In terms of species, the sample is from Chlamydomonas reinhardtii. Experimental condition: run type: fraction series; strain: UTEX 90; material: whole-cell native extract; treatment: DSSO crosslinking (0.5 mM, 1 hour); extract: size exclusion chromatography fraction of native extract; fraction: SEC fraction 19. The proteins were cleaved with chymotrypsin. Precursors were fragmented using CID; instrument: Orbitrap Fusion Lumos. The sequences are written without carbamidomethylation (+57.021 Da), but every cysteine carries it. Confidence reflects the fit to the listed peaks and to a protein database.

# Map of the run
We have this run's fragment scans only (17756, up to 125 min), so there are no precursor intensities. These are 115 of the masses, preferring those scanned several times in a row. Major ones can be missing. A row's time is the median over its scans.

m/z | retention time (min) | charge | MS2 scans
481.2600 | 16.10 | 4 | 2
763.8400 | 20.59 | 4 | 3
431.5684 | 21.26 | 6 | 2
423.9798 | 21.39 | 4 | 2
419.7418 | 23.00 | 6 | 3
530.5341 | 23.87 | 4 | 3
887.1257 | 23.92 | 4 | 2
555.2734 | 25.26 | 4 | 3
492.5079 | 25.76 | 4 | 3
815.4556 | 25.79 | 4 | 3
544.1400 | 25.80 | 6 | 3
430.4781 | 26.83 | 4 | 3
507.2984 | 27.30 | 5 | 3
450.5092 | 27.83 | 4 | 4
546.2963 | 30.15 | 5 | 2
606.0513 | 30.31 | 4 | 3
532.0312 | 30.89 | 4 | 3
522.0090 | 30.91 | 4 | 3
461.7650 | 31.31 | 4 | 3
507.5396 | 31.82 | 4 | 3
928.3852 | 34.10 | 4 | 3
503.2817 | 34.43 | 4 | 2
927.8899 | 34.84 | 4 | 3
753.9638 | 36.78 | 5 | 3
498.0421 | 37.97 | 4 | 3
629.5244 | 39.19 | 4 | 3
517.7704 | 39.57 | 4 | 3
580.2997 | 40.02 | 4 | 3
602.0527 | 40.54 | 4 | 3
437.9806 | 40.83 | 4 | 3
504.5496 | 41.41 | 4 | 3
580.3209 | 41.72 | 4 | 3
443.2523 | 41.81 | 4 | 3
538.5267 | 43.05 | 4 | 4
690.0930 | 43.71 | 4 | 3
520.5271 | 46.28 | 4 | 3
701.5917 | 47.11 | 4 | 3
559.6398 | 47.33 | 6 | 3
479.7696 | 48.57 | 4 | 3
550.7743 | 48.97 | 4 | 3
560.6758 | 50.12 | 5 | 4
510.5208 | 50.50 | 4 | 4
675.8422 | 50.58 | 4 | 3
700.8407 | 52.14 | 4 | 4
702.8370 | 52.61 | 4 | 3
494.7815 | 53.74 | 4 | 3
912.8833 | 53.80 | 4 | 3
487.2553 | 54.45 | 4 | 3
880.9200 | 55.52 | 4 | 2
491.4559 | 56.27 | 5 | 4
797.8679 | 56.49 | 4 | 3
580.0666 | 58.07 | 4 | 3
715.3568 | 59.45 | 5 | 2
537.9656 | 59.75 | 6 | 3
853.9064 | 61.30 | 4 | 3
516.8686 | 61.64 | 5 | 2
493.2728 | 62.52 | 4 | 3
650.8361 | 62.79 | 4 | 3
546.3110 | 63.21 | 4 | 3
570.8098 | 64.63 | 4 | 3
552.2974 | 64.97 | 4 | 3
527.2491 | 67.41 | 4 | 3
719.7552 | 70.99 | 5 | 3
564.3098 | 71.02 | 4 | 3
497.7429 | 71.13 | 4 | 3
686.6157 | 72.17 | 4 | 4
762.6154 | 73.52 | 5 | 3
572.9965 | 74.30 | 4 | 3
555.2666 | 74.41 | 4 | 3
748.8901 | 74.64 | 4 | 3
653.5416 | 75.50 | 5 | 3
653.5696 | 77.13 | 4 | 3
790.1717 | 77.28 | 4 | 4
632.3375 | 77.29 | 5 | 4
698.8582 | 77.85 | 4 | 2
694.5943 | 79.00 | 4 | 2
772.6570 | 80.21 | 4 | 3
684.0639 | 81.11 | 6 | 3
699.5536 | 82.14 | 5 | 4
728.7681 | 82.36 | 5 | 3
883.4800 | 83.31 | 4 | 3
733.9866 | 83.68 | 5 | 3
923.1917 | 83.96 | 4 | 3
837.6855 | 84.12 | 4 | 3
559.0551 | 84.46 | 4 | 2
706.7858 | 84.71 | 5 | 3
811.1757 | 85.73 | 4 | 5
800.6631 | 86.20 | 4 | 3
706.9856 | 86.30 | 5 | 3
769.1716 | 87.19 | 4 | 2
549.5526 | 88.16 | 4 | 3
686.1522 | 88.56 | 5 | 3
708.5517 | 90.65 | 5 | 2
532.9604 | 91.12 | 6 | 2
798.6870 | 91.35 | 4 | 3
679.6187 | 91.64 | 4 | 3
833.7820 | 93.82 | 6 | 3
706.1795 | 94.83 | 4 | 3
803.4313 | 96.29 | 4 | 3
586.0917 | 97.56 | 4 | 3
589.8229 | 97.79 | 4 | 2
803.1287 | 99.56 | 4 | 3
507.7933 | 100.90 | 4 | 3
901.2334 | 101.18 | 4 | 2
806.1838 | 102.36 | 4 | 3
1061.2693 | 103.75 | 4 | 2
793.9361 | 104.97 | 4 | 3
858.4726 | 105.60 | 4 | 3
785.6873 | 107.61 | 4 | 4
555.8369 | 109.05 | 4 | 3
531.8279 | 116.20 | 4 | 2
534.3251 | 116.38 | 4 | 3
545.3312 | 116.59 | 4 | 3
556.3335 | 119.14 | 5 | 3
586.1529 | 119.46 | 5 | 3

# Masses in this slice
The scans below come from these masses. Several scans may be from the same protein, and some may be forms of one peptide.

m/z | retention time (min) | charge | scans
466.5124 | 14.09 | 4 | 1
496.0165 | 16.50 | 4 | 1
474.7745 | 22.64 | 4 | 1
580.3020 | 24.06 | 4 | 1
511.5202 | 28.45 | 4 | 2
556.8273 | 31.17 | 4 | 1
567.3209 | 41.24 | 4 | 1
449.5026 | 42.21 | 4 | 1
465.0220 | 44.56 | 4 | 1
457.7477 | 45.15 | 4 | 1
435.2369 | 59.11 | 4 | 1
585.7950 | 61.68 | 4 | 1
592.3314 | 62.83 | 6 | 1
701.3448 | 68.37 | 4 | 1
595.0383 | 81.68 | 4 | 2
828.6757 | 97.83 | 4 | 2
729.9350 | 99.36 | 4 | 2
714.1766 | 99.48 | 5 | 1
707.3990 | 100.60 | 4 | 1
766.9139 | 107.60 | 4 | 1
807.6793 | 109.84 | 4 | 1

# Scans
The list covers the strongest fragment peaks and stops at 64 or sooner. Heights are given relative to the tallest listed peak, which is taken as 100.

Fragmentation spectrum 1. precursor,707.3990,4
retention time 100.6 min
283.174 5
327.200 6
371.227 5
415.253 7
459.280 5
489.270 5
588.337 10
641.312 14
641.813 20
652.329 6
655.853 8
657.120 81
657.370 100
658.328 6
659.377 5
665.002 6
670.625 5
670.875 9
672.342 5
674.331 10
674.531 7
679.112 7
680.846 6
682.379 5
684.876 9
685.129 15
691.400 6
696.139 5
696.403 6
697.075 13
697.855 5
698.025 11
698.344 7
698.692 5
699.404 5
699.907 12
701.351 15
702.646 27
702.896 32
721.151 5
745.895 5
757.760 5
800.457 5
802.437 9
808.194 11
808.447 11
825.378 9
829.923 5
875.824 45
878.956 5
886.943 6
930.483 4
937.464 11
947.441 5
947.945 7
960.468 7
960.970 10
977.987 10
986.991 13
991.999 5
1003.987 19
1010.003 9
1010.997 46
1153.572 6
Peptide call: VTPEKAQAGLVKLVEEAAAEAVKAKGAF isolated at M+1
Assignment confidence: 0.25
Assignments: 489.27 (b(10)-H2O++); 657.12 (y(26)++++); 657.37 (y(26)++++ iso1); 682.38 (y(27)++++); 691.40 (y(21)+++); 702.65 (p-H2O++++); 702.90 (p-NH3++++); 745.90 (y(15)++); 757.76 (y(23)+++); 800.46 (y(24)+++); 802.44 (y(16)++); 875.82 (y(26)+++)

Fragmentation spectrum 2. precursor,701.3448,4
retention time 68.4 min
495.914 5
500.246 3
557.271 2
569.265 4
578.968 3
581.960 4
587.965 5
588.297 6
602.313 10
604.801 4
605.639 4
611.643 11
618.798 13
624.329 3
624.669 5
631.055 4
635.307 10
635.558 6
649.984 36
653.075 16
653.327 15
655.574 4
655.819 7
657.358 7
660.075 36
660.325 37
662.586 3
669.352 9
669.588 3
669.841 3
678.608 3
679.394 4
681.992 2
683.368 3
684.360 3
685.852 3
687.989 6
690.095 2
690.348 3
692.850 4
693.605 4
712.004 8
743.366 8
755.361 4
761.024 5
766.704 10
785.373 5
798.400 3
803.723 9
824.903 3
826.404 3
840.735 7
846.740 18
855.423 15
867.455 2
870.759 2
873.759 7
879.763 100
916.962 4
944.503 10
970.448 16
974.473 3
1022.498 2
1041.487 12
Peptide call: RVEDGIDATRKEDYLADGEFKEVF
Assignment confidence: 0.99
Assignments: 495.91 (b(13)+++); 500.25 (b(4)+); 557.27 (b(5)+); 587.97 (b(15)+++); 588.30 (b(15)+++ iso1); 611.64 (b(16)+++); 649.98 (b(17)+++); 653.33 (b(6)-NH3+); 669.35 (y(5)+); 685.85 (b(12)++); 712.00 (b(19)+++); 743.37 (b(13)++); 761.02 (b(20)+++); 785.37 (b(7)+); 798.40 (y(6)+); 803.72 (b(21)+++); 824.90 (b(14)++); 846.74 (b(22)+++); 855.42 (y(7)+); 879.76 (b(23)+++); 916.96 (b(16)++); 970.45 (y(8)+); 974.47 (b(17)++); 1041.49 (y(9)+)

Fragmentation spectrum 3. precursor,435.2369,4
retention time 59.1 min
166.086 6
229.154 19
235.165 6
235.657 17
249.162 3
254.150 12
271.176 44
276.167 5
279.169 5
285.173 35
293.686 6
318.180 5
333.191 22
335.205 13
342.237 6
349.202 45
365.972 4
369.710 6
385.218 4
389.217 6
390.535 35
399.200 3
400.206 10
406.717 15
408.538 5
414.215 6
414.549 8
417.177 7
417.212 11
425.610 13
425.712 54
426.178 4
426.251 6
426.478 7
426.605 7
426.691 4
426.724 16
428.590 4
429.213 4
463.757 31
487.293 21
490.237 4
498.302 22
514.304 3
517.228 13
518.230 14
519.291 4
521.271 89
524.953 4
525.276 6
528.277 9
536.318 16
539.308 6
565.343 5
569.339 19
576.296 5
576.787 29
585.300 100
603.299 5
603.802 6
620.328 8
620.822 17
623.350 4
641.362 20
Peptide call: VREIAQDFKTDLRF
Assignment confidence: 0.85
Other contenders: VREIAQDFKDTLRF (prob. 0.05)
The order of two neighbouring residues is in doubt.
Assignments, assuming the first: 166.09 (y(1)+); 276.17 (b(5)-H2O++); 285.17 (b(5)++); 349.20 (b(6)++); 385.22 (b(3)+); 390.54 (y(9)+++); 406.72 (b(7)++); 414.22 (y(10)+++); 414.55 (y(10)+++ iso1); 463.76 (y(7)++); 498.30 (b(4)+); 521.27 (y(8)++); 524.95 (b(13)+++); 569.34 (b(5)+); 576.30 (y(9)-H2O++); 576.79 (y(9)-NH3++); 585.30 (y(9)++); 620.82 (y(10)++)

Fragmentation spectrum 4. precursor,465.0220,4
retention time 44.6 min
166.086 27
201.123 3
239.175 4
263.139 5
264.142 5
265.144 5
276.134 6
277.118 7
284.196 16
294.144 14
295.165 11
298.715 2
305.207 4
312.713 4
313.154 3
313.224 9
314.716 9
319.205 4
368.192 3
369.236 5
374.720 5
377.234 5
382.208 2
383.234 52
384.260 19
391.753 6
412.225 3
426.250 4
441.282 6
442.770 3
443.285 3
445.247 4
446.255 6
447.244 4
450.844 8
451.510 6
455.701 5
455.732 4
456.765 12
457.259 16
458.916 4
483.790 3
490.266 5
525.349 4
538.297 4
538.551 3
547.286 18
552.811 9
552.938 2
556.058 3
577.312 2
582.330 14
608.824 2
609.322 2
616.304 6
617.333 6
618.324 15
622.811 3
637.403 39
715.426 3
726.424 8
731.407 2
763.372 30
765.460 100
Peptide call: GRLVVVENVRPTVSGKF
Assignment confidence: 0.90
Assignments: 166.09 (y(1)+); 312.71 (b(6)++); 377.23 (b(7)++); 446.26 (y(8)++); 483.79 (b(9)++); 525.35 (b(5)+); 552.81 (y(10)++); 608.82 (y(11)-NH3++); 609.32 (y(11)-NH3++ iso1); 617.33 (y(11)++)

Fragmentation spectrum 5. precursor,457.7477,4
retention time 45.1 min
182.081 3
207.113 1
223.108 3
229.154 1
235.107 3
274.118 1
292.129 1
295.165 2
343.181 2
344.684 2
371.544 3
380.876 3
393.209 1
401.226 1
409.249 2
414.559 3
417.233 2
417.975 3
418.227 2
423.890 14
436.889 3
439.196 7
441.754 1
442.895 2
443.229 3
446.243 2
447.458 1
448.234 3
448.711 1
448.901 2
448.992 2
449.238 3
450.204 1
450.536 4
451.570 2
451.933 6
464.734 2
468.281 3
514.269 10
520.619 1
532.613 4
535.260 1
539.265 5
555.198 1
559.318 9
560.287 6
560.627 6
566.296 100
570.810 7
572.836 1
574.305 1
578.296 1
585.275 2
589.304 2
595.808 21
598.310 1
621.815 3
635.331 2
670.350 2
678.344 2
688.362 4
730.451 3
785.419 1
Peptide call: LSDAGHHPIVLEGRDVL
Assignment confidence: 0.90
Assignments: 343.18 (b(10)+++); 344.68 (y(6)++); 380.88 (b(11)+++); 401.23 (y(7)++); 423.89 (b(12)+++); 441.75 (y(8)-H2O++); 442.90 (b(13)+++); 443.23 (b(13)+++ iso1); 464.73 (b(9)++); 514.27 (b(10)++); 559.32 (y(5)+); 566.30 (b(16)+++); 570.81 (b(11)++); 635.33 (b(12)++); 670.35 (y(6)-H2O+); 688.36 (y(6)+)

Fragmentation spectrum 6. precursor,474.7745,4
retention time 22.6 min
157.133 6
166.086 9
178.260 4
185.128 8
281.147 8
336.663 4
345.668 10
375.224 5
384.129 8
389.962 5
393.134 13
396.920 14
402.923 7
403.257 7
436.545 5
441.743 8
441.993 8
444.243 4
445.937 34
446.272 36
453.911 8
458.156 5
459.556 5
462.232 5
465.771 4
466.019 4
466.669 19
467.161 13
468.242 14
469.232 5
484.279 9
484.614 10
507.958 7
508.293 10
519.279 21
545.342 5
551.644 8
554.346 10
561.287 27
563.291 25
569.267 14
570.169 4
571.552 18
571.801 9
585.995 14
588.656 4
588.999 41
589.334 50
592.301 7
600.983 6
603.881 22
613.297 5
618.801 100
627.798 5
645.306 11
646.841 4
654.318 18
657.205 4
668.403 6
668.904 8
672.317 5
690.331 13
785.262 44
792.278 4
Peptide call: VKKKTGPPAVTVEDADKL
Assignment confidence: 0.90
Assignments: 281.15 (y(5)++); 336.66 (y(6)-H2O++); 345.67 (y(6)++); 375.22 (y(3)+); 402.92 (b(12)+++); 403.26 (b(12)+++ iso1); 445.94 (b(13)+++); 446.27 (b(13)+++ iso1); 484.28 (b(14)+++); 484.61 (b(14)+++ iso1); 507.96 (b(15)+++); 508.29 (b(15)+++ iso1); 545.34 (b(11)-H2O++); 554.35 (b(11)++); 561.29 (y(5)+); 589.00 (b(17)+++); 589.33 (b(17)+++ iso1); 603.88 (b(12)++); 668.40 (b(13)++); 668.90 (b(13)++ iso1); 672.32 (y(6)-H2O+); 690.33 (y(6)+)

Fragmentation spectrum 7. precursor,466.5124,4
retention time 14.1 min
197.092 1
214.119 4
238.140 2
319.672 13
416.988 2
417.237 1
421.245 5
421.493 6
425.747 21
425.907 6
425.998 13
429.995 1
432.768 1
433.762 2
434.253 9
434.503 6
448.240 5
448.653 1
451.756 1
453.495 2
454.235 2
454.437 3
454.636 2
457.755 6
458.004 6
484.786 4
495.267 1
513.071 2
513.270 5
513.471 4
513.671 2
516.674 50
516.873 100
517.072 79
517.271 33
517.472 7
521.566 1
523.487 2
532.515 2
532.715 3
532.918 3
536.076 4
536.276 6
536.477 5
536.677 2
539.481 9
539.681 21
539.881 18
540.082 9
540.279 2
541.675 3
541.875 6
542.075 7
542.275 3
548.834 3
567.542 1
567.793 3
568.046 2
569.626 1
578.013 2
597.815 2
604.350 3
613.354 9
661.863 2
Peptide call: ERVRKAVEKESGRRY
Assignment confidence: 0.90
Assignments: 319.67 (y(5)++); 434.25 (y(14)++++); 434.50 (y(14)++++ iso1); 448.24 (y(7)++); 484.79 (b(8)++); 548.83 (b(9)++); 597.82 (y(10)++); 604.35 (b(10)-H2O++); 613.35 (b(10)++); 661.86 (y(11)++)

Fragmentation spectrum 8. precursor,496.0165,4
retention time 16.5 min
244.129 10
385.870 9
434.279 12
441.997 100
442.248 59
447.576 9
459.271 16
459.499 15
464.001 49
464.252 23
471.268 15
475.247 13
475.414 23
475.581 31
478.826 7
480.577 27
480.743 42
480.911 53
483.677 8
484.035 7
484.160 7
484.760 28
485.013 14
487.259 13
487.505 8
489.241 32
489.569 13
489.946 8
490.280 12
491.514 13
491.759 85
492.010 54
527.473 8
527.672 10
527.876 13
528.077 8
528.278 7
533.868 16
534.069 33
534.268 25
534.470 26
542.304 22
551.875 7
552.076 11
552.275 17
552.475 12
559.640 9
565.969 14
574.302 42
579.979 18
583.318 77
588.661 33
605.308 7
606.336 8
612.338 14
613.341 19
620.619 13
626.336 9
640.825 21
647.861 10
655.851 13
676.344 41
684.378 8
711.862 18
Peptide call: SEAARRAQERAAAAAARPQ
Assignment confidence: 0.90
Assignments: 244.13 (y(2)+); 385.87 (b(10)+++); 442.00 (y(17)++++); 442.25 (y(17)++++ iso1); 471.27 (y(4)+); 491.51 (p-H2O++++); 491.76 (p-NH3++++); 492.01 (p-NH3++++ iso1); 542.30 (y(5)+); 579.98 (b(17)+++); 605.31 (b(11)-NH3++); 613.34 (y(6)+); 640.83 (b(12)-NH3++); 655.85 (y(13)++); 676.34 (b(13)-NH3++); 684.38 (y(7)+); 711.86 (b(14)-NH3++)

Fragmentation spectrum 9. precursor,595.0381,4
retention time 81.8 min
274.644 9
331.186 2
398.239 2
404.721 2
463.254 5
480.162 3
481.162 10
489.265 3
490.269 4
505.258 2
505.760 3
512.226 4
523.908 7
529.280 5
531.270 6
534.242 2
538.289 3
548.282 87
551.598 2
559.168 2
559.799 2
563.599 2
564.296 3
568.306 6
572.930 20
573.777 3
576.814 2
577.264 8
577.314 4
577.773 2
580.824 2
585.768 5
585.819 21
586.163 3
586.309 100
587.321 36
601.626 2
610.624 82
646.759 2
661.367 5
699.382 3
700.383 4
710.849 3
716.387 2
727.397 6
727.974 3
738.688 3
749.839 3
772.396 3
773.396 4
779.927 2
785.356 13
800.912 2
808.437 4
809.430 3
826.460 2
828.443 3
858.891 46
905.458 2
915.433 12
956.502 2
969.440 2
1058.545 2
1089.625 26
Peptide call: NIHHSPAVWDDPEAFIPERF
Assignment confidence: 0.60
Assignments: 274.64 (y(4)++); 331.19 (y(5)++); 404.72 (y(6)++); 523.91 (b(14)+++); 548.28 (y(4)+); 572.93 (b(15)+++); 610.62 (b(16)+++); 661.37 (y(5)+); 749.84 (b(13)++); 785.36 (b(14)++); 808.44 (y(6)+); 858.89 (b(15)++); 915.43 (b(16)++)

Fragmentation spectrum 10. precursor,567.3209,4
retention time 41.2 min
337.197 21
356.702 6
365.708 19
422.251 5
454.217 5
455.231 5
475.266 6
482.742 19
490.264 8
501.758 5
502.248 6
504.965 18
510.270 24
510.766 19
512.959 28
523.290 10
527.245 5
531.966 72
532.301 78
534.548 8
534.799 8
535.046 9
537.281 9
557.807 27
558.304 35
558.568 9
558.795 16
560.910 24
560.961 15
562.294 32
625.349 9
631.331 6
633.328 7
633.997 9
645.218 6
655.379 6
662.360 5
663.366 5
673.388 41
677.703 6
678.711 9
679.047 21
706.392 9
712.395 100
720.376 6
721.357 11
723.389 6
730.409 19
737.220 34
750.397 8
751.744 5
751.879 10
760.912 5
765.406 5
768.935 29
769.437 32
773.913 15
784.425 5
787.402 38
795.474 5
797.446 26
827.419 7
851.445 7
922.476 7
Peptide call: LAKNPGSGPRFVAGAIGPTNKTL
Assignment confidence: 0.60
Assignments: 337.20 (y(6)++); 356.70 (y(7)-H2O++); 365.71 (y(7)++); 422.25 (y(8)++); 475.27 (b(15)+++); 512.96 (b(16)+++); 531.97 (b(17)+++); 532.30 (b(17)+++ iso1); 655.38 (y(6)-H2O+); 673.39 (y(6)+); 678.71 (b(21)+++); 679.05 (b(21)+++ iso1); 712.40 (b(15)++); 730.41 (y(7)+); 768.94 (b(16)++); 769.44 (b(16)++ iso1); 797.45 (b(17)++)

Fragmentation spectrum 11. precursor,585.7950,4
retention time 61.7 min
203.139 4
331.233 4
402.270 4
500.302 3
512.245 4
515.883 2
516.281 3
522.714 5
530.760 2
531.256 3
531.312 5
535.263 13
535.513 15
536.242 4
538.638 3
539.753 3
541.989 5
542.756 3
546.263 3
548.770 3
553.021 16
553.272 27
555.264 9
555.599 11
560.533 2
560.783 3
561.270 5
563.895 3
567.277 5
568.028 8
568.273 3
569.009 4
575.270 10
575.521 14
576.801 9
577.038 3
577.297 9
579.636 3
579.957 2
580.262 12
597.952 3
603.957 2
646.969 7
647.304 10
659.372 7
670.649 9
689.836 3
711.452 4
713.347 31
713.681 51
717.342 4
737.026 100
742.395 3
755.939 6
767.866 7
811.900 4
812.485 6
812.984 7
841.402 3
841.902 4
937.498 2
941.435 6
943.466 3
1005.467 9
Peptide call: RDYPRPAFETAETFQEAKAL
Assignment confidence: 0.90
Assignments: 203.14 (y(2)+); 331.23 (y(3)+); 402.27 (y(4)+); 512.25 (b(13)+++); 531.31 (y(5)+); 561.27 (b(14)+++); 603.96 (b(15)+++); 646.97 (b(16)+++); 647.30 (b(16)+++ iso1); 659.37 (y(6)+); 670.65 (b(17)+++); 713.35 (b(18)+++); 713.68 (b(18)+++ iso1); 717.34 (b(12)++); 737.03 (b(19)+++); 767.87 (b(13)++); 841.40 (b(14)++); 841.90 (b(14)++ iso1); 1005.47 (b(17)++)

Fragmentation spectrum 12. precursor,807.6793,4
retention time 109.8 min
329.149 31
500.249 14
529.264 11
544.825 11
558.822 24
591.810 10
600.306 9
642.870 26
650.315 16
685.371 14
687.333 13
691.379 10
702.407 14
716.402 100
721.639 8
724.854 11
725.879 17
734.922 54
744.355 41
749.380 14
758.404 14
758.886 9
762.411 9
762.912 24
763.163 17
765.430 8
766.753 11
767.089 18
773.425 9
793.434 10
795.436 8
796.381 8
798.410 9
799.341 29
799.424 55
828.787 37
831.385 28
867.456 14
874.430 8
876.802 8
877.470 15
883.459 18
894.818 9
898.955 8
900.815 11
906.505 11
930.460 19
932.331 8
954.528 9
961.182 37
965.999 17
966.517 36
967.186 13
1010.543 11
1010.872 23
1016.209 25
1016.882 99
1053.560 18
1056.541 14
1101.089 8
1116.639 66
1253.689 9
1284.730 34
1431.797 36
Peptide call: APVPVSANLGPLPAFPSPASSIQVVSGSASIFY
Assignment confidence: 0.90
Assignments: 329.15 (y(2)+); 500.25 (int(PAFPS)); 529.26 (y(4)+); 600.31 (y(5)+); 687.33 (y(6)+); 744.36 (y(7)+); 831.39 (y(8)+); 906.51 (b(10)+); 930.46 (y(9)+); 1116.64 (b(12)+); 1284.73 (b(14)+); 1431.80 (b(15)+)

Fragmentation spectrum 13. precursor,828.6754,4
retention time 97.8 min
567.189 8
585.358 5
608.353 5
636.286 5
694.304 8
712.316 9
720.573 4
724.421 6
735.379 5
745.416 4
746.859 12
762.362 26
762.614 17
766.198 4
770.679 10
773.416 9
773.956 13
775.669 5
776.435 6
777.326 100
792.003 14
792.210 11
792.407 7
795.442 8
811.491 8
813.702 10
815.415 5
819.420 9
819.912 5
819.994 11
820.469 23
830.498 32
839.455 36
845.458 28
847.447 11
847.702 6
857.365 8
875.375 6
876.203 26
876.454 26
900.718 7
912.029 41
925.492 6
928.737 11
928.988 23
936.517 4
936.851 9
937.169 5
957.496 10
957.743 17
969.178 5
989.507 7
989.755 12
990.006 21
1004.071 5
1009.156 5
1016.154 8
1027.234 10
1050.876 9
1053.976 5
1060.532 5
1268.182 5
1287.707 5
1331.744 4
Peptide call: ISRVPPAADALRSLVLYPSPEDSVPICCDL isolated at M+1
Assignment confidence: 0.90
Assignments: 567.19 (y(4)+); 608.35 (b(17)+++); 724.42 (b(14)++); 773.96 (b(15)++); 777.33 (y(6)+); 830.50 (b(16)++); 845.46 (b(24)+++); 912.03 (b(17)++); 1004.07 (b(19)++); 1060.53 (b(29)+++)

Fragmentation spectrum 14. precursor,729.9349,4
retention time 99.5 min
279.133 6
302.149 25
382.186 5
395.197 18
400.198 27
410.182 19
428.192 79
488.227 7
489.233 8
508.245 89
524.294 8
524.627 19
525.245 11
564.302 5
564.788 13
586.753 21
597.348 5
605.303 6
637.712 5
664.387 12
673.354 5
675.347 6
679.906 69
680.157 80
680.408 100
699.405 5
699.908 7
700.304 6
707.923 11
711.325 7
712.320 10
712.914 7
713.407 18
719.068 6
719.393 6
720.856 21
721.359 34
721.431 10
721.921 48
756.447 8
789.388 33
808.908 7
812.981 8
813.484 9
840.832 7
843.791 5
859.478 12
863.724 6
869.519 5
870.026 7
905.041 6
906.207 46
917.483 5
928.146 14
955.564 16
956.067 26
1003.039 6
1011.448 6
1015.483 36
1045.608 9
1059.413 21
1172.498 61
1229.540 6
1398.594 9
Peptide call: SLPVINAAKEVAIVALGEGKKEIVQRAL
Assignment confidence: 0.55
Other contenders: WERKTRTRVRRVPDANVRRVRPL (prob. 0.10)
The fragments do not clearly separate these candidates.
Assignments, assuming the first: 597.35 (b(12)++); 664.39 (y(12)++); 679.91 (y(26)++++); 680.16 (y(26)++++ iso1); 680.41 (y(26)++++ iso2); 756.45 (y(14)++); 840.83 (y(24)+++); 906.21 (y(26)+++)

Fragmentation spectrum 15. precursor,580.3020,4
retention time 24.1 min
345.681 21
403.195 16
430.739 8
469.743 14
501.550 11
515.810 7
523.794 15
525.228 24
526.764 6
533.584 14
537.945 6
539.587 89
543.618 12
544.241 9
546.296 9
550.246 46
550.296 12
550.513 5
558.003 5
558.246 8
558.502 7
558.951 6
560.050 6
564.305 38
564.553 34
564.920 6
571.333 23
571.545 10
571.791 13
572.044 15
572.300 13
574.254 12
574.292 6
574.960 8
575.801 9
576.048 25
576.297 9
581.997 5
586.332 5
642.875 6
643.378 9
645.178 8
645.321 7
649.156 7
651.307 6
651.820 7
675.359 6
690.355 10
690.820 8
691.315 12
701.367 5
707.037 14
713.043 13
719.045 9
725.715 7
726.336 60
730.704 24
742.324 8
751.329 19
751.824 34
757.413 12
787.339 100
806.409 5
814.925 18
Peptide call: KM(ox)NARVKDIVLNDDGSVKHY
Assignment confidence: 0.90
Assignments: 345.68 (y(6)++); 403.20 (y(7)++); 543.62 (b(14)+++); 564.31 (p-CH4SO++++); 564.55 (p-CH4SO++++ iso1); 575.80 (p-H2O++++); 576.05 (p-NH3++++); 576.30 (p-NH3++++ iso1); 586.33 (b(10)++); 642.88 (b(11)++); 643.38 (b(11)++ iso1); 690.36 (y(6)+); 713.04 (b(19)+++); 730.70 (y(19)+++); 757.41 (b(13)++); 806.41 (b(14)-NH3++); 814.93 (b(14)++)

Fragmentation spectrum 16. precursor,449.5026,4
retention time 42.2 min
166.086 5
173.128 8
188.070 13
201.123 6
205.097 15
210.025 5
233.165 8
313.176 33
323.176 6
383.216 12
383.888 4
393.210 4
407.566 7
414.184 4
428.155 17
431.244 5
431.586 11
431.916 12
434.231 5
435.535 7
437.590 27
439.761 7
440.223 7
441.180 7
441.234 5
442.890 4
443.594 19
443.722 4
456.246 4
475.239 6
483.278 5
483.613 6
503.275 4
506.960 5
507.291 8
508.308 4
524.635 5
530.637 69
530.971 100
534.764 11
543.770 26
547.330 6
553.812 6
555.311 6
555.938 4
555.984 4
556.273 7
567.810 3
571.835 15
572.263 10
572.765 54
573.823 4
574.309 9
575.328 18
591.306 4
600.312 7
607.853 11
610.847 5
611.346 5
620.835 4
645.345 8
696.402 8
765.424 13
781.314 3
Peptide call: RAVPQLRAAGEAARAAW isolated at M+1
Assignment confidence: 0.90
Assignments: 205.10 (y(1)+); 323.18 (y(6)++); 383.89 (b(11)+++); 407.57 (b(12)+++); 431.24 (b(13)+++); 483.28 (b(14)+++); 483.61 (b(14)+++ iso1); 503.28 (y(4)+); 506.96 (b(15)+++); 507.29 (b(15)+++ iso1); 530.64 (b(16)+++); 530.97 (b(16)+++ iso1); 574.31 (y(5)+); 575.33 (b(11)++); 610.85 (b(12)++); 611.35 (b(12)++ iso1); 645.35 (y(6)+)

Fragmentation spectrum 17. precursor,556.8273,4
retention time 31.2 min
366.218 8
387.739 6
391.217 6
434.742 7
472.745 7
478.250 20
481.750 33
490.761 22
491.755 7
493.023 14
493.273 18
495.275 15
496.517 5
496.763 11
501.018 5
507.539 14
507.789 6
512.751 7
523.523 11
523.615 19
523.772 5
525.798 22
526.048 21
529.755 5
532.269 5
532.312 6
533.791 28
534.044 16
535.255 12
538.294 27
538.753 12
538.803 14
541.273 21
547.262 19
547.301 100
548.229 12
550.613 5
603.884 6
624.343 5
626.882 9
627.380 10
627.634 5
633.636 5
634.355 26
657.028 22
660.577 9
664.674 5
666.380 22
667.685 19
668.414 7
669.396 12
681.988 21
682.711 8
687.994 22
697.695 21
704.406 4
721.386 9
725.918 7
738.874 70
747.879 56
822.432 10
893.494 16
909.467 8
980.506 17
Peptide call: VKKKTGPPAVTVEDADKLKSL
Assignment confidence: 0.90
Assignments: 387.74 (y(7)++); 547.30 (y(16)+++); 603.88 (b(12)++); 666.38 (y(19)+++); 668.41 (b(13)++); 669.40 (b(19)+++); 725.92 (b(14)++)

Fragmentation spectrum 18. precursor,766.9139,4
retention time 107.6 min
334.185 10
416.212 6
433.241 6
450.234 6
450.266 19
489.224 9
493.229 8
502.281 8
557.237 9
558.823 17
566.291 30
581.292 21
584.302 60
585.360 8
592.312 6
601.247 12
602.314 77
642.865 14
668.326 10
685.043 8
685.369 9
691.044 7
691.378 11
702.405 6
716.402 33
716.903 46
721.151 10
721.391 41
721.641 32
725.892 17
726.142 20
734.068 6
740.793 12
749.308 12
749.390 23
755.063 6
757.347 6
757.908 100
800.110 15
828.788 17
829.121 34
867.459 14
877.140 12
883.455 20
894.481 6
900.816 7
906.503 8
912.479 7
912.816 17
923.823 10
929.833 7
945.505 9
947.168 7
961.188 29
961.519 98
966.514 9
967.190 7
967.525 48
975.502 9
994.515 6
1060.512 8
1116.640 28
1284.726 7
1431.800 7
Against scan 12, the neutral mass is about 163.06 Da lighter. Recurring here: scan 12's b(10)+, b(12)+, b(14)+ and b(15)+. Moved by the same mass: that scan's y(7)+ to 581.29 (y(6)+ here), y(8)+ to 668.33 (y(7)+ here).
Peptide call: APVPVSANLGPLPAFPSPASSIQVVSGSASIF
Assignment confidence: 0.60
Assignments: 581.29 (y(6)+); 668.33 (y(7)+); 749.39 (y(8)-H2O+); 906.50 (b(10)+); 994.52 (y(10)+); 1116.64 (b(12)+); 1284.73 (b(14)+); 1431.80 (b(15)+)

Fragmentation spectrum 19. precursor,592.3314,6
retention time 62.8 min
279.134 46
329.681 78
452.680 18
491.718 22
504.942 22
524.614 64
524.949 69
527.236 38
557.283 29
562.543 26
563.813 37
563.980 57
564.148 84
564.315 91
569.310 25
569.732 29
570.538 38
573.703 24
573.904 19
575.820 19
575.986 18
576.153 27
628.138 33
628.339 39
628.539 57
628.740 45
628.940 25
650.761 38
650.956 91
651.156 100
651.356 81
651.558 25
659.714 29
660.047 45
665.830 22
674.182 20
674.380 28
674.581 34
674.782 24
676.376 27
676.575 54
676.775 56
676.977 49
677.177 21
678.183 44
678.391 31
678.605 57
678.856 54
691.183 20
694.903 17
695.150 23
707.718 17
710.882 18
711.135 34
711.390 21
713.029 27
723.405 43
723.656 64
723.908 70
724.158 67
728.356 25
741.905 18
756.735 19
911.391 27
Peptide call: none found

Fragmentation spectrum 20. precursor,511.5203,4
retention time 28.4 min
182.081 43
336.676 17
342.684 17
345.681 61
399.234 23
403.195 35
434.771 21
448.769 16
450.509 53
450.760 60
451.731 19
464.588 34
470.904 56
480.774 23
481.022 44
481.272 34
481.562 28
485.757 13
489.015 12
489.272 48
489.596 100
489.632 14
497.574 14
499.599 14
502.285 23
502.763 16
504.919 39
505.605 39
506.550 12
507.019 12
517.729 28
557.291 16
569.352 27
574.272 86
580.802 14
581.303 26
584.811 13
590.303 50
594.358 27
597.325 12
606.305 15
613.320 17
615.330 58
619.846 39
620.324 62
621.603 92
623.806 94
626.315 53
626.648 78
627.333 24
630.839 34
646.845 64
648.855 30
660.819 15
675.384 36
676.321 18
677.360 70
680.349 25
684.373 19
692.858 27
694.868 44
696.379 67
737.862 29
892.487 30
Relative to scan 15, the neutral mass is about 275.13 Da lighter. The peaks in common include scan 15's y(6)++ and y(7)++. Shifted by that mass, divided by the ion's charge: that scan's b(10)++ to 448.77 (b(8)++ here), b(13)++ to 619.85 (b(11)++ here), b(14)++ to 677.36 (b(12)++ here).
Peptide call: NARVKDIVLNDDGSVKHY
Assignment confidence: 0.90
Assignments: 182.08 (y(1)+); 336.68 (y(6)-H2O++); 345.68 (y(6)++); 399.23 (b(7)++); 403.20 (y(7)++); 448.77 (b(8)++); 507.02 (p-H2O++++); 517.73 (y(9)++); 569.35 (b(5)+); 574.27 (y(10)++); 615.33 (y(5)-H2O+); 619.85 (b(11)++); 623.81 (y(11)++); 677.36 (b(12)++); 680.35 (y(12)++); 684.37 (b(6)+); 737.86 (y(13)++)

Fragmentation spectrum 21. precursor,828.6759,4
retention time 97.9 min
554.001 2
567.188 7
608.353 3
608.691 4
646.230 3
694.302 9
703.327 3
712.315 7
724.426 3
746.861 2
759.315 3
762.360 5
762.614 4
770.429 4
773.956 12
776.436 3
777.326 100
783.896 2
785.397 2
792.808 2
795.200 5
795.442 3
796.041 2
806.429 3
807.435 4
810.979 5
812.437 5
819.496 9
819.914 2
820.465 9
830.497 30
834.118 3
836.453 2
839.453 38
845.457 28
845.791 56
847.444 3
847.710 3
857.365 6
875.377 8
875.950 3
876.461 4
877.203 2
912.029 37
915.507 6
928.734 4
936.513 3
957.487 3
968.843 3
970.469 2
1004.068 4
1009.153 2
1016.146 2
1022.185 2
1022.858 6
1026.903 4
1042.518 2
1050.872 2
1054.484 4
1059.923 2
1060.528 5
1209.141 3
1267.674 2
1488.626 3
Peptide call: ISRVPPAADALRSLVLYPSPEDSVPICCDL isolated at M+1
Assignment confidence: 0.90
Assignments: 554.00 (b(16)+++); 567.19 (y(4)+); 608.35 (b(17)+++); 608.69 (b(17)+++ iso1); 646.23 (int(PICCD)); 724.43 (b(14)++); 759.32 (y(6)-H2O+); 773.96 (b(15)++); 777.33 (y(6)+); 812.44 (b(23)+++); 830.50 (b(16)++); 845.46 (b(24)+++); 845.79 (b(24)+++ iso1); 912.03 (b(17)++); 915.51 (b(26)+++); 968.84 (b(27)+++); 1004.07 (b(19)++); 1022.19 (b(28)+++); 1060.53 (b(29)+++); 1209.14 (b(23)-H2O++); 1267.67 (b(24)++); 1488.63 (y(13)+)

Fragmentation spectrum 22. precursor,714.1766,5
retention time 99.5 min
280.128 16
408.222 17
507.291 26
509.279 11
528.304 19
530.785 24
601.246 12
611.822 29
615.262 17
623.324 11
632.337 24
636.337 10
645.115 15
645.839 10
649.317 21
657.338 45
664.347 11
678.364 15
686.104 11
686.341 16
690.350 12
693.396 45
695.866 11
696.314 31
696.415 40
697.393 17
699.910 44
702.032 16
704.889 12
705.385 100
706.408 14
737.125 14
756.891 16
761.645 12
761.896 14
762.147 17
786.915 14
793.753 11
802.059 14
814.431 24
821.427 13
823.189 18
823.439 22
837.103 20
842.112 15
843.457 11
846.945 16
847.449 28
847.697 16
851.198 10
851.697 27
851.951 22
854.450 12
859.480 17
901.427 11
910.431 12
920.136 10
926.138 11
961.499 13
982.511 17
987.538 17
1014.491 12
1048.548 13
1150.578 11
Peptide call: AAKTEDVVFVQTTSADVAKAAGLDAVDTVSVVKNF
Assignment confidence: 0.90
Assignments: 280.13 (y(2)+); 408.22 (y(3)+); 507.29 (y(4)+); 530.79 (b(10)++); 636.34 (b(12)-H2O++); 678.36 (b(20)+++); 693.40 (y(6)+); 695.87 (b(13)++); 702.03 (b(21)+++); 793.75 (y(24)+++); 814.43 (b(8)+); 961.50 (b(9)+)

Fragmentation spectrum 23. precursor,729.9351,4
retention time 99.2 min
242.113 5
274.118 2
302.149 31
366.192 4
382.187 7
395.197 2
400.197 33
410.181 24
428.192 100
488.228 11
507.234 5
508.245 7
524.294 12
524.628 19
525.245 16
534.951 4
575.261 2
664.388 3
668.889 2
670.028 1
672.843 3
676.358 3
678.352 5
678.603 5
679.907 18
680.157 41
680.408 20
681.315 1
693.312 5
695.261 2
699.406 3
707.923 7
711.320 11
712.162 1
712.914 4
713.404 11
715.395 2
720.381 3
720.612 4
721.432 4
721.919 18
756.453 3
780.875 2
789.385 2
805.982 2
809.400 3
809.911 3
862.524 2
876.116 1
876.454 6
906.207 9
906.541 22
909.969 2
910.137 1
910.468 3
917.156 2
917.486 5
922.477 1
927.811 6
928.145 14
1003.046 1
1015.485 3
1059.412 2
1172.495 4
Peptide call: SLPVINAAKEVAIVALGEGKKEIVQRAL
Assignment confidence: 0.60
Assignments: 664.39 (y(12)++); 679.91 (y(26)++++); 680.16 (y(26)++++ iso1); 680.41 (y(26)++++ iso2); 756.45 (y(14)++); 805.98 (y(15)++); 862.52 (y(16)++); 906.21 (y(26)+++); 906.54 (y(26)+++ iso1)

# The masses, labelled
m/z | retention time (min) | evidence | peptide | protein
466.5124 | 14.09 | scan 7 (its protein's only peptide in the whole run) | ERVRKAVEKESGRRY | CLPT4 (rests on one peptide)
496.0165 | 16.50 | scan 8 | SEAARRAQERAAAAAARPQ | RNA-polymerase II-associated protein 3-like C-terminal domain-containing protein (A0A2K3D5T6)
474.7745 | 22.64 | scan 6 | VKKKTGPPAVTVEDADKL | PDI
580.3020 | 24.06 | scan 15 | KM(ox)NARVKDIVLNDDGSVKHY | PDS
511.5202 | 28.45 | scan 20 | NARVKDIVLNDDGSVKHY | PDS
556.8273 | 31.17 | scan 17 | VKKKTGPPAVTVEDADKLKSL | PDI
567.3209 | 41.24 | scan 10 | LAKNPGSGPRFVAGAIGPTNKTL (uncertain) | methionine synthase (A0A2K3DLZ7), if the peptide is right
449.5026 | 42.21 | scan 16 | RAVPQLRAAGEAARAAW isolated at M+1 | RNA-polymerase II-associated protein 3-like C-terminal domain-containing protein (A0A2K3D5T6)
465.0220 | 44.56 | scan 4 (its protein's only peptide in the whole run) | GRLVVVENVRPTVSGKF | Uncharacterized protein (A0A2K3D4N7) (rests on one peptide)
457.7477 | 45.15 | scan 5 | LSDAGHHPIVLEGRDVL | PDS
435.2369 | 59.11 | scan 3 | VREIAQDFKTDLRF | ch3-IV (or a close relative)
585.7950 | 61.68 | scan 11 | RDYPRPAFETAETFQEAKAL | PDS
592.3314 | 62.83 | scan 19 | no label | -
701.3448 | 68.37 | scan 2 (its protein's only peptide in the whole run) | RVEDGIDATRKEDYLADGEFKEVF | HP domain-containing protein (A0A2K3D4C8) (rests on one peptide)
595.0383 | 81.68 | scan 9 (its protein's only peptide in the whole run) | NIHHSPAVWDDPEAFIPERF (uncertain) | Cytochrome P450 (A0A2K3DHB8), if the peptide is right (rests on one peptide)
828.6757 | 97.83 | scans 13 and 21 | ISRVPPAADALRSLVLYPSPEDSVPICCDL isolated at M+1 | Pherophorin domain-containing protein (A0A2K3DL05)
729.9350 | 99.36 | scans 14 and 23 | SLPVINAAKEVAIVALGEGKKEIVQRAL (uncertain) | 6-phosphogluconolactonase (A0A2K3E6Y0), if the peptide is right
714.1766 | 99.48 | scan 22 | AAKTEDVVFVQTTSADVAKAAGLDAVDTVSVVKNF | PDI
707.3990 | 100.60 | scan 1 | VTPEKAQAGLVKLVEEAAAEAVKAKGAF isolated at M+1 (only a guess) | 6-phosphogluconolactonase (A0A2K3E6Y0), if the peptide is right
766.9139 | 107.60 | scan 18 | APVPVSANLGPLPAFPSPASSIQVVSGSASIF (uncertain) | Pherophorin domain-containing protein (A0A2K3DL05), if the peptide is right
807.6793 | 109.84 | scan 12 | APVPVSANLGPLPAFPSPASSIQVVSGSASIFY | Pherophorin domain-containing protein (A0A2K3DL05)

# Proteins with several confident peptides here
- Scans 5, 11, 15 and 20: 4 peptides of Phytoene dehydrogenase (PDS, Q6J213). These scans cover residues 41-60, 92-108 and 305-324 of its 564 residues.
- Scans 6, 17 and 22: 3 peptides of Protein disulfide-isomerase (PDI, O48949). These scans cover residues 152-172 and 199-233 of its 532 residues.
- Scans 8 and 16: 2 peptides of RNA-polymerase II-associated protein 3-like C-terminal domain-containing protein (CHLRE_12g556100v5, A0A2K3D5T6). These scans cover residues 631-649 and 692-708 of its 1516 residues.
- Scans 12, 13 and 21: 2 peptides of Pherophorin domain-containing protein (CHLRE_07g346900v5, A0A2K3DL05). These scans cover residues 53-85 and 171-200 of its 256 residues. Scan 18 may belong here too.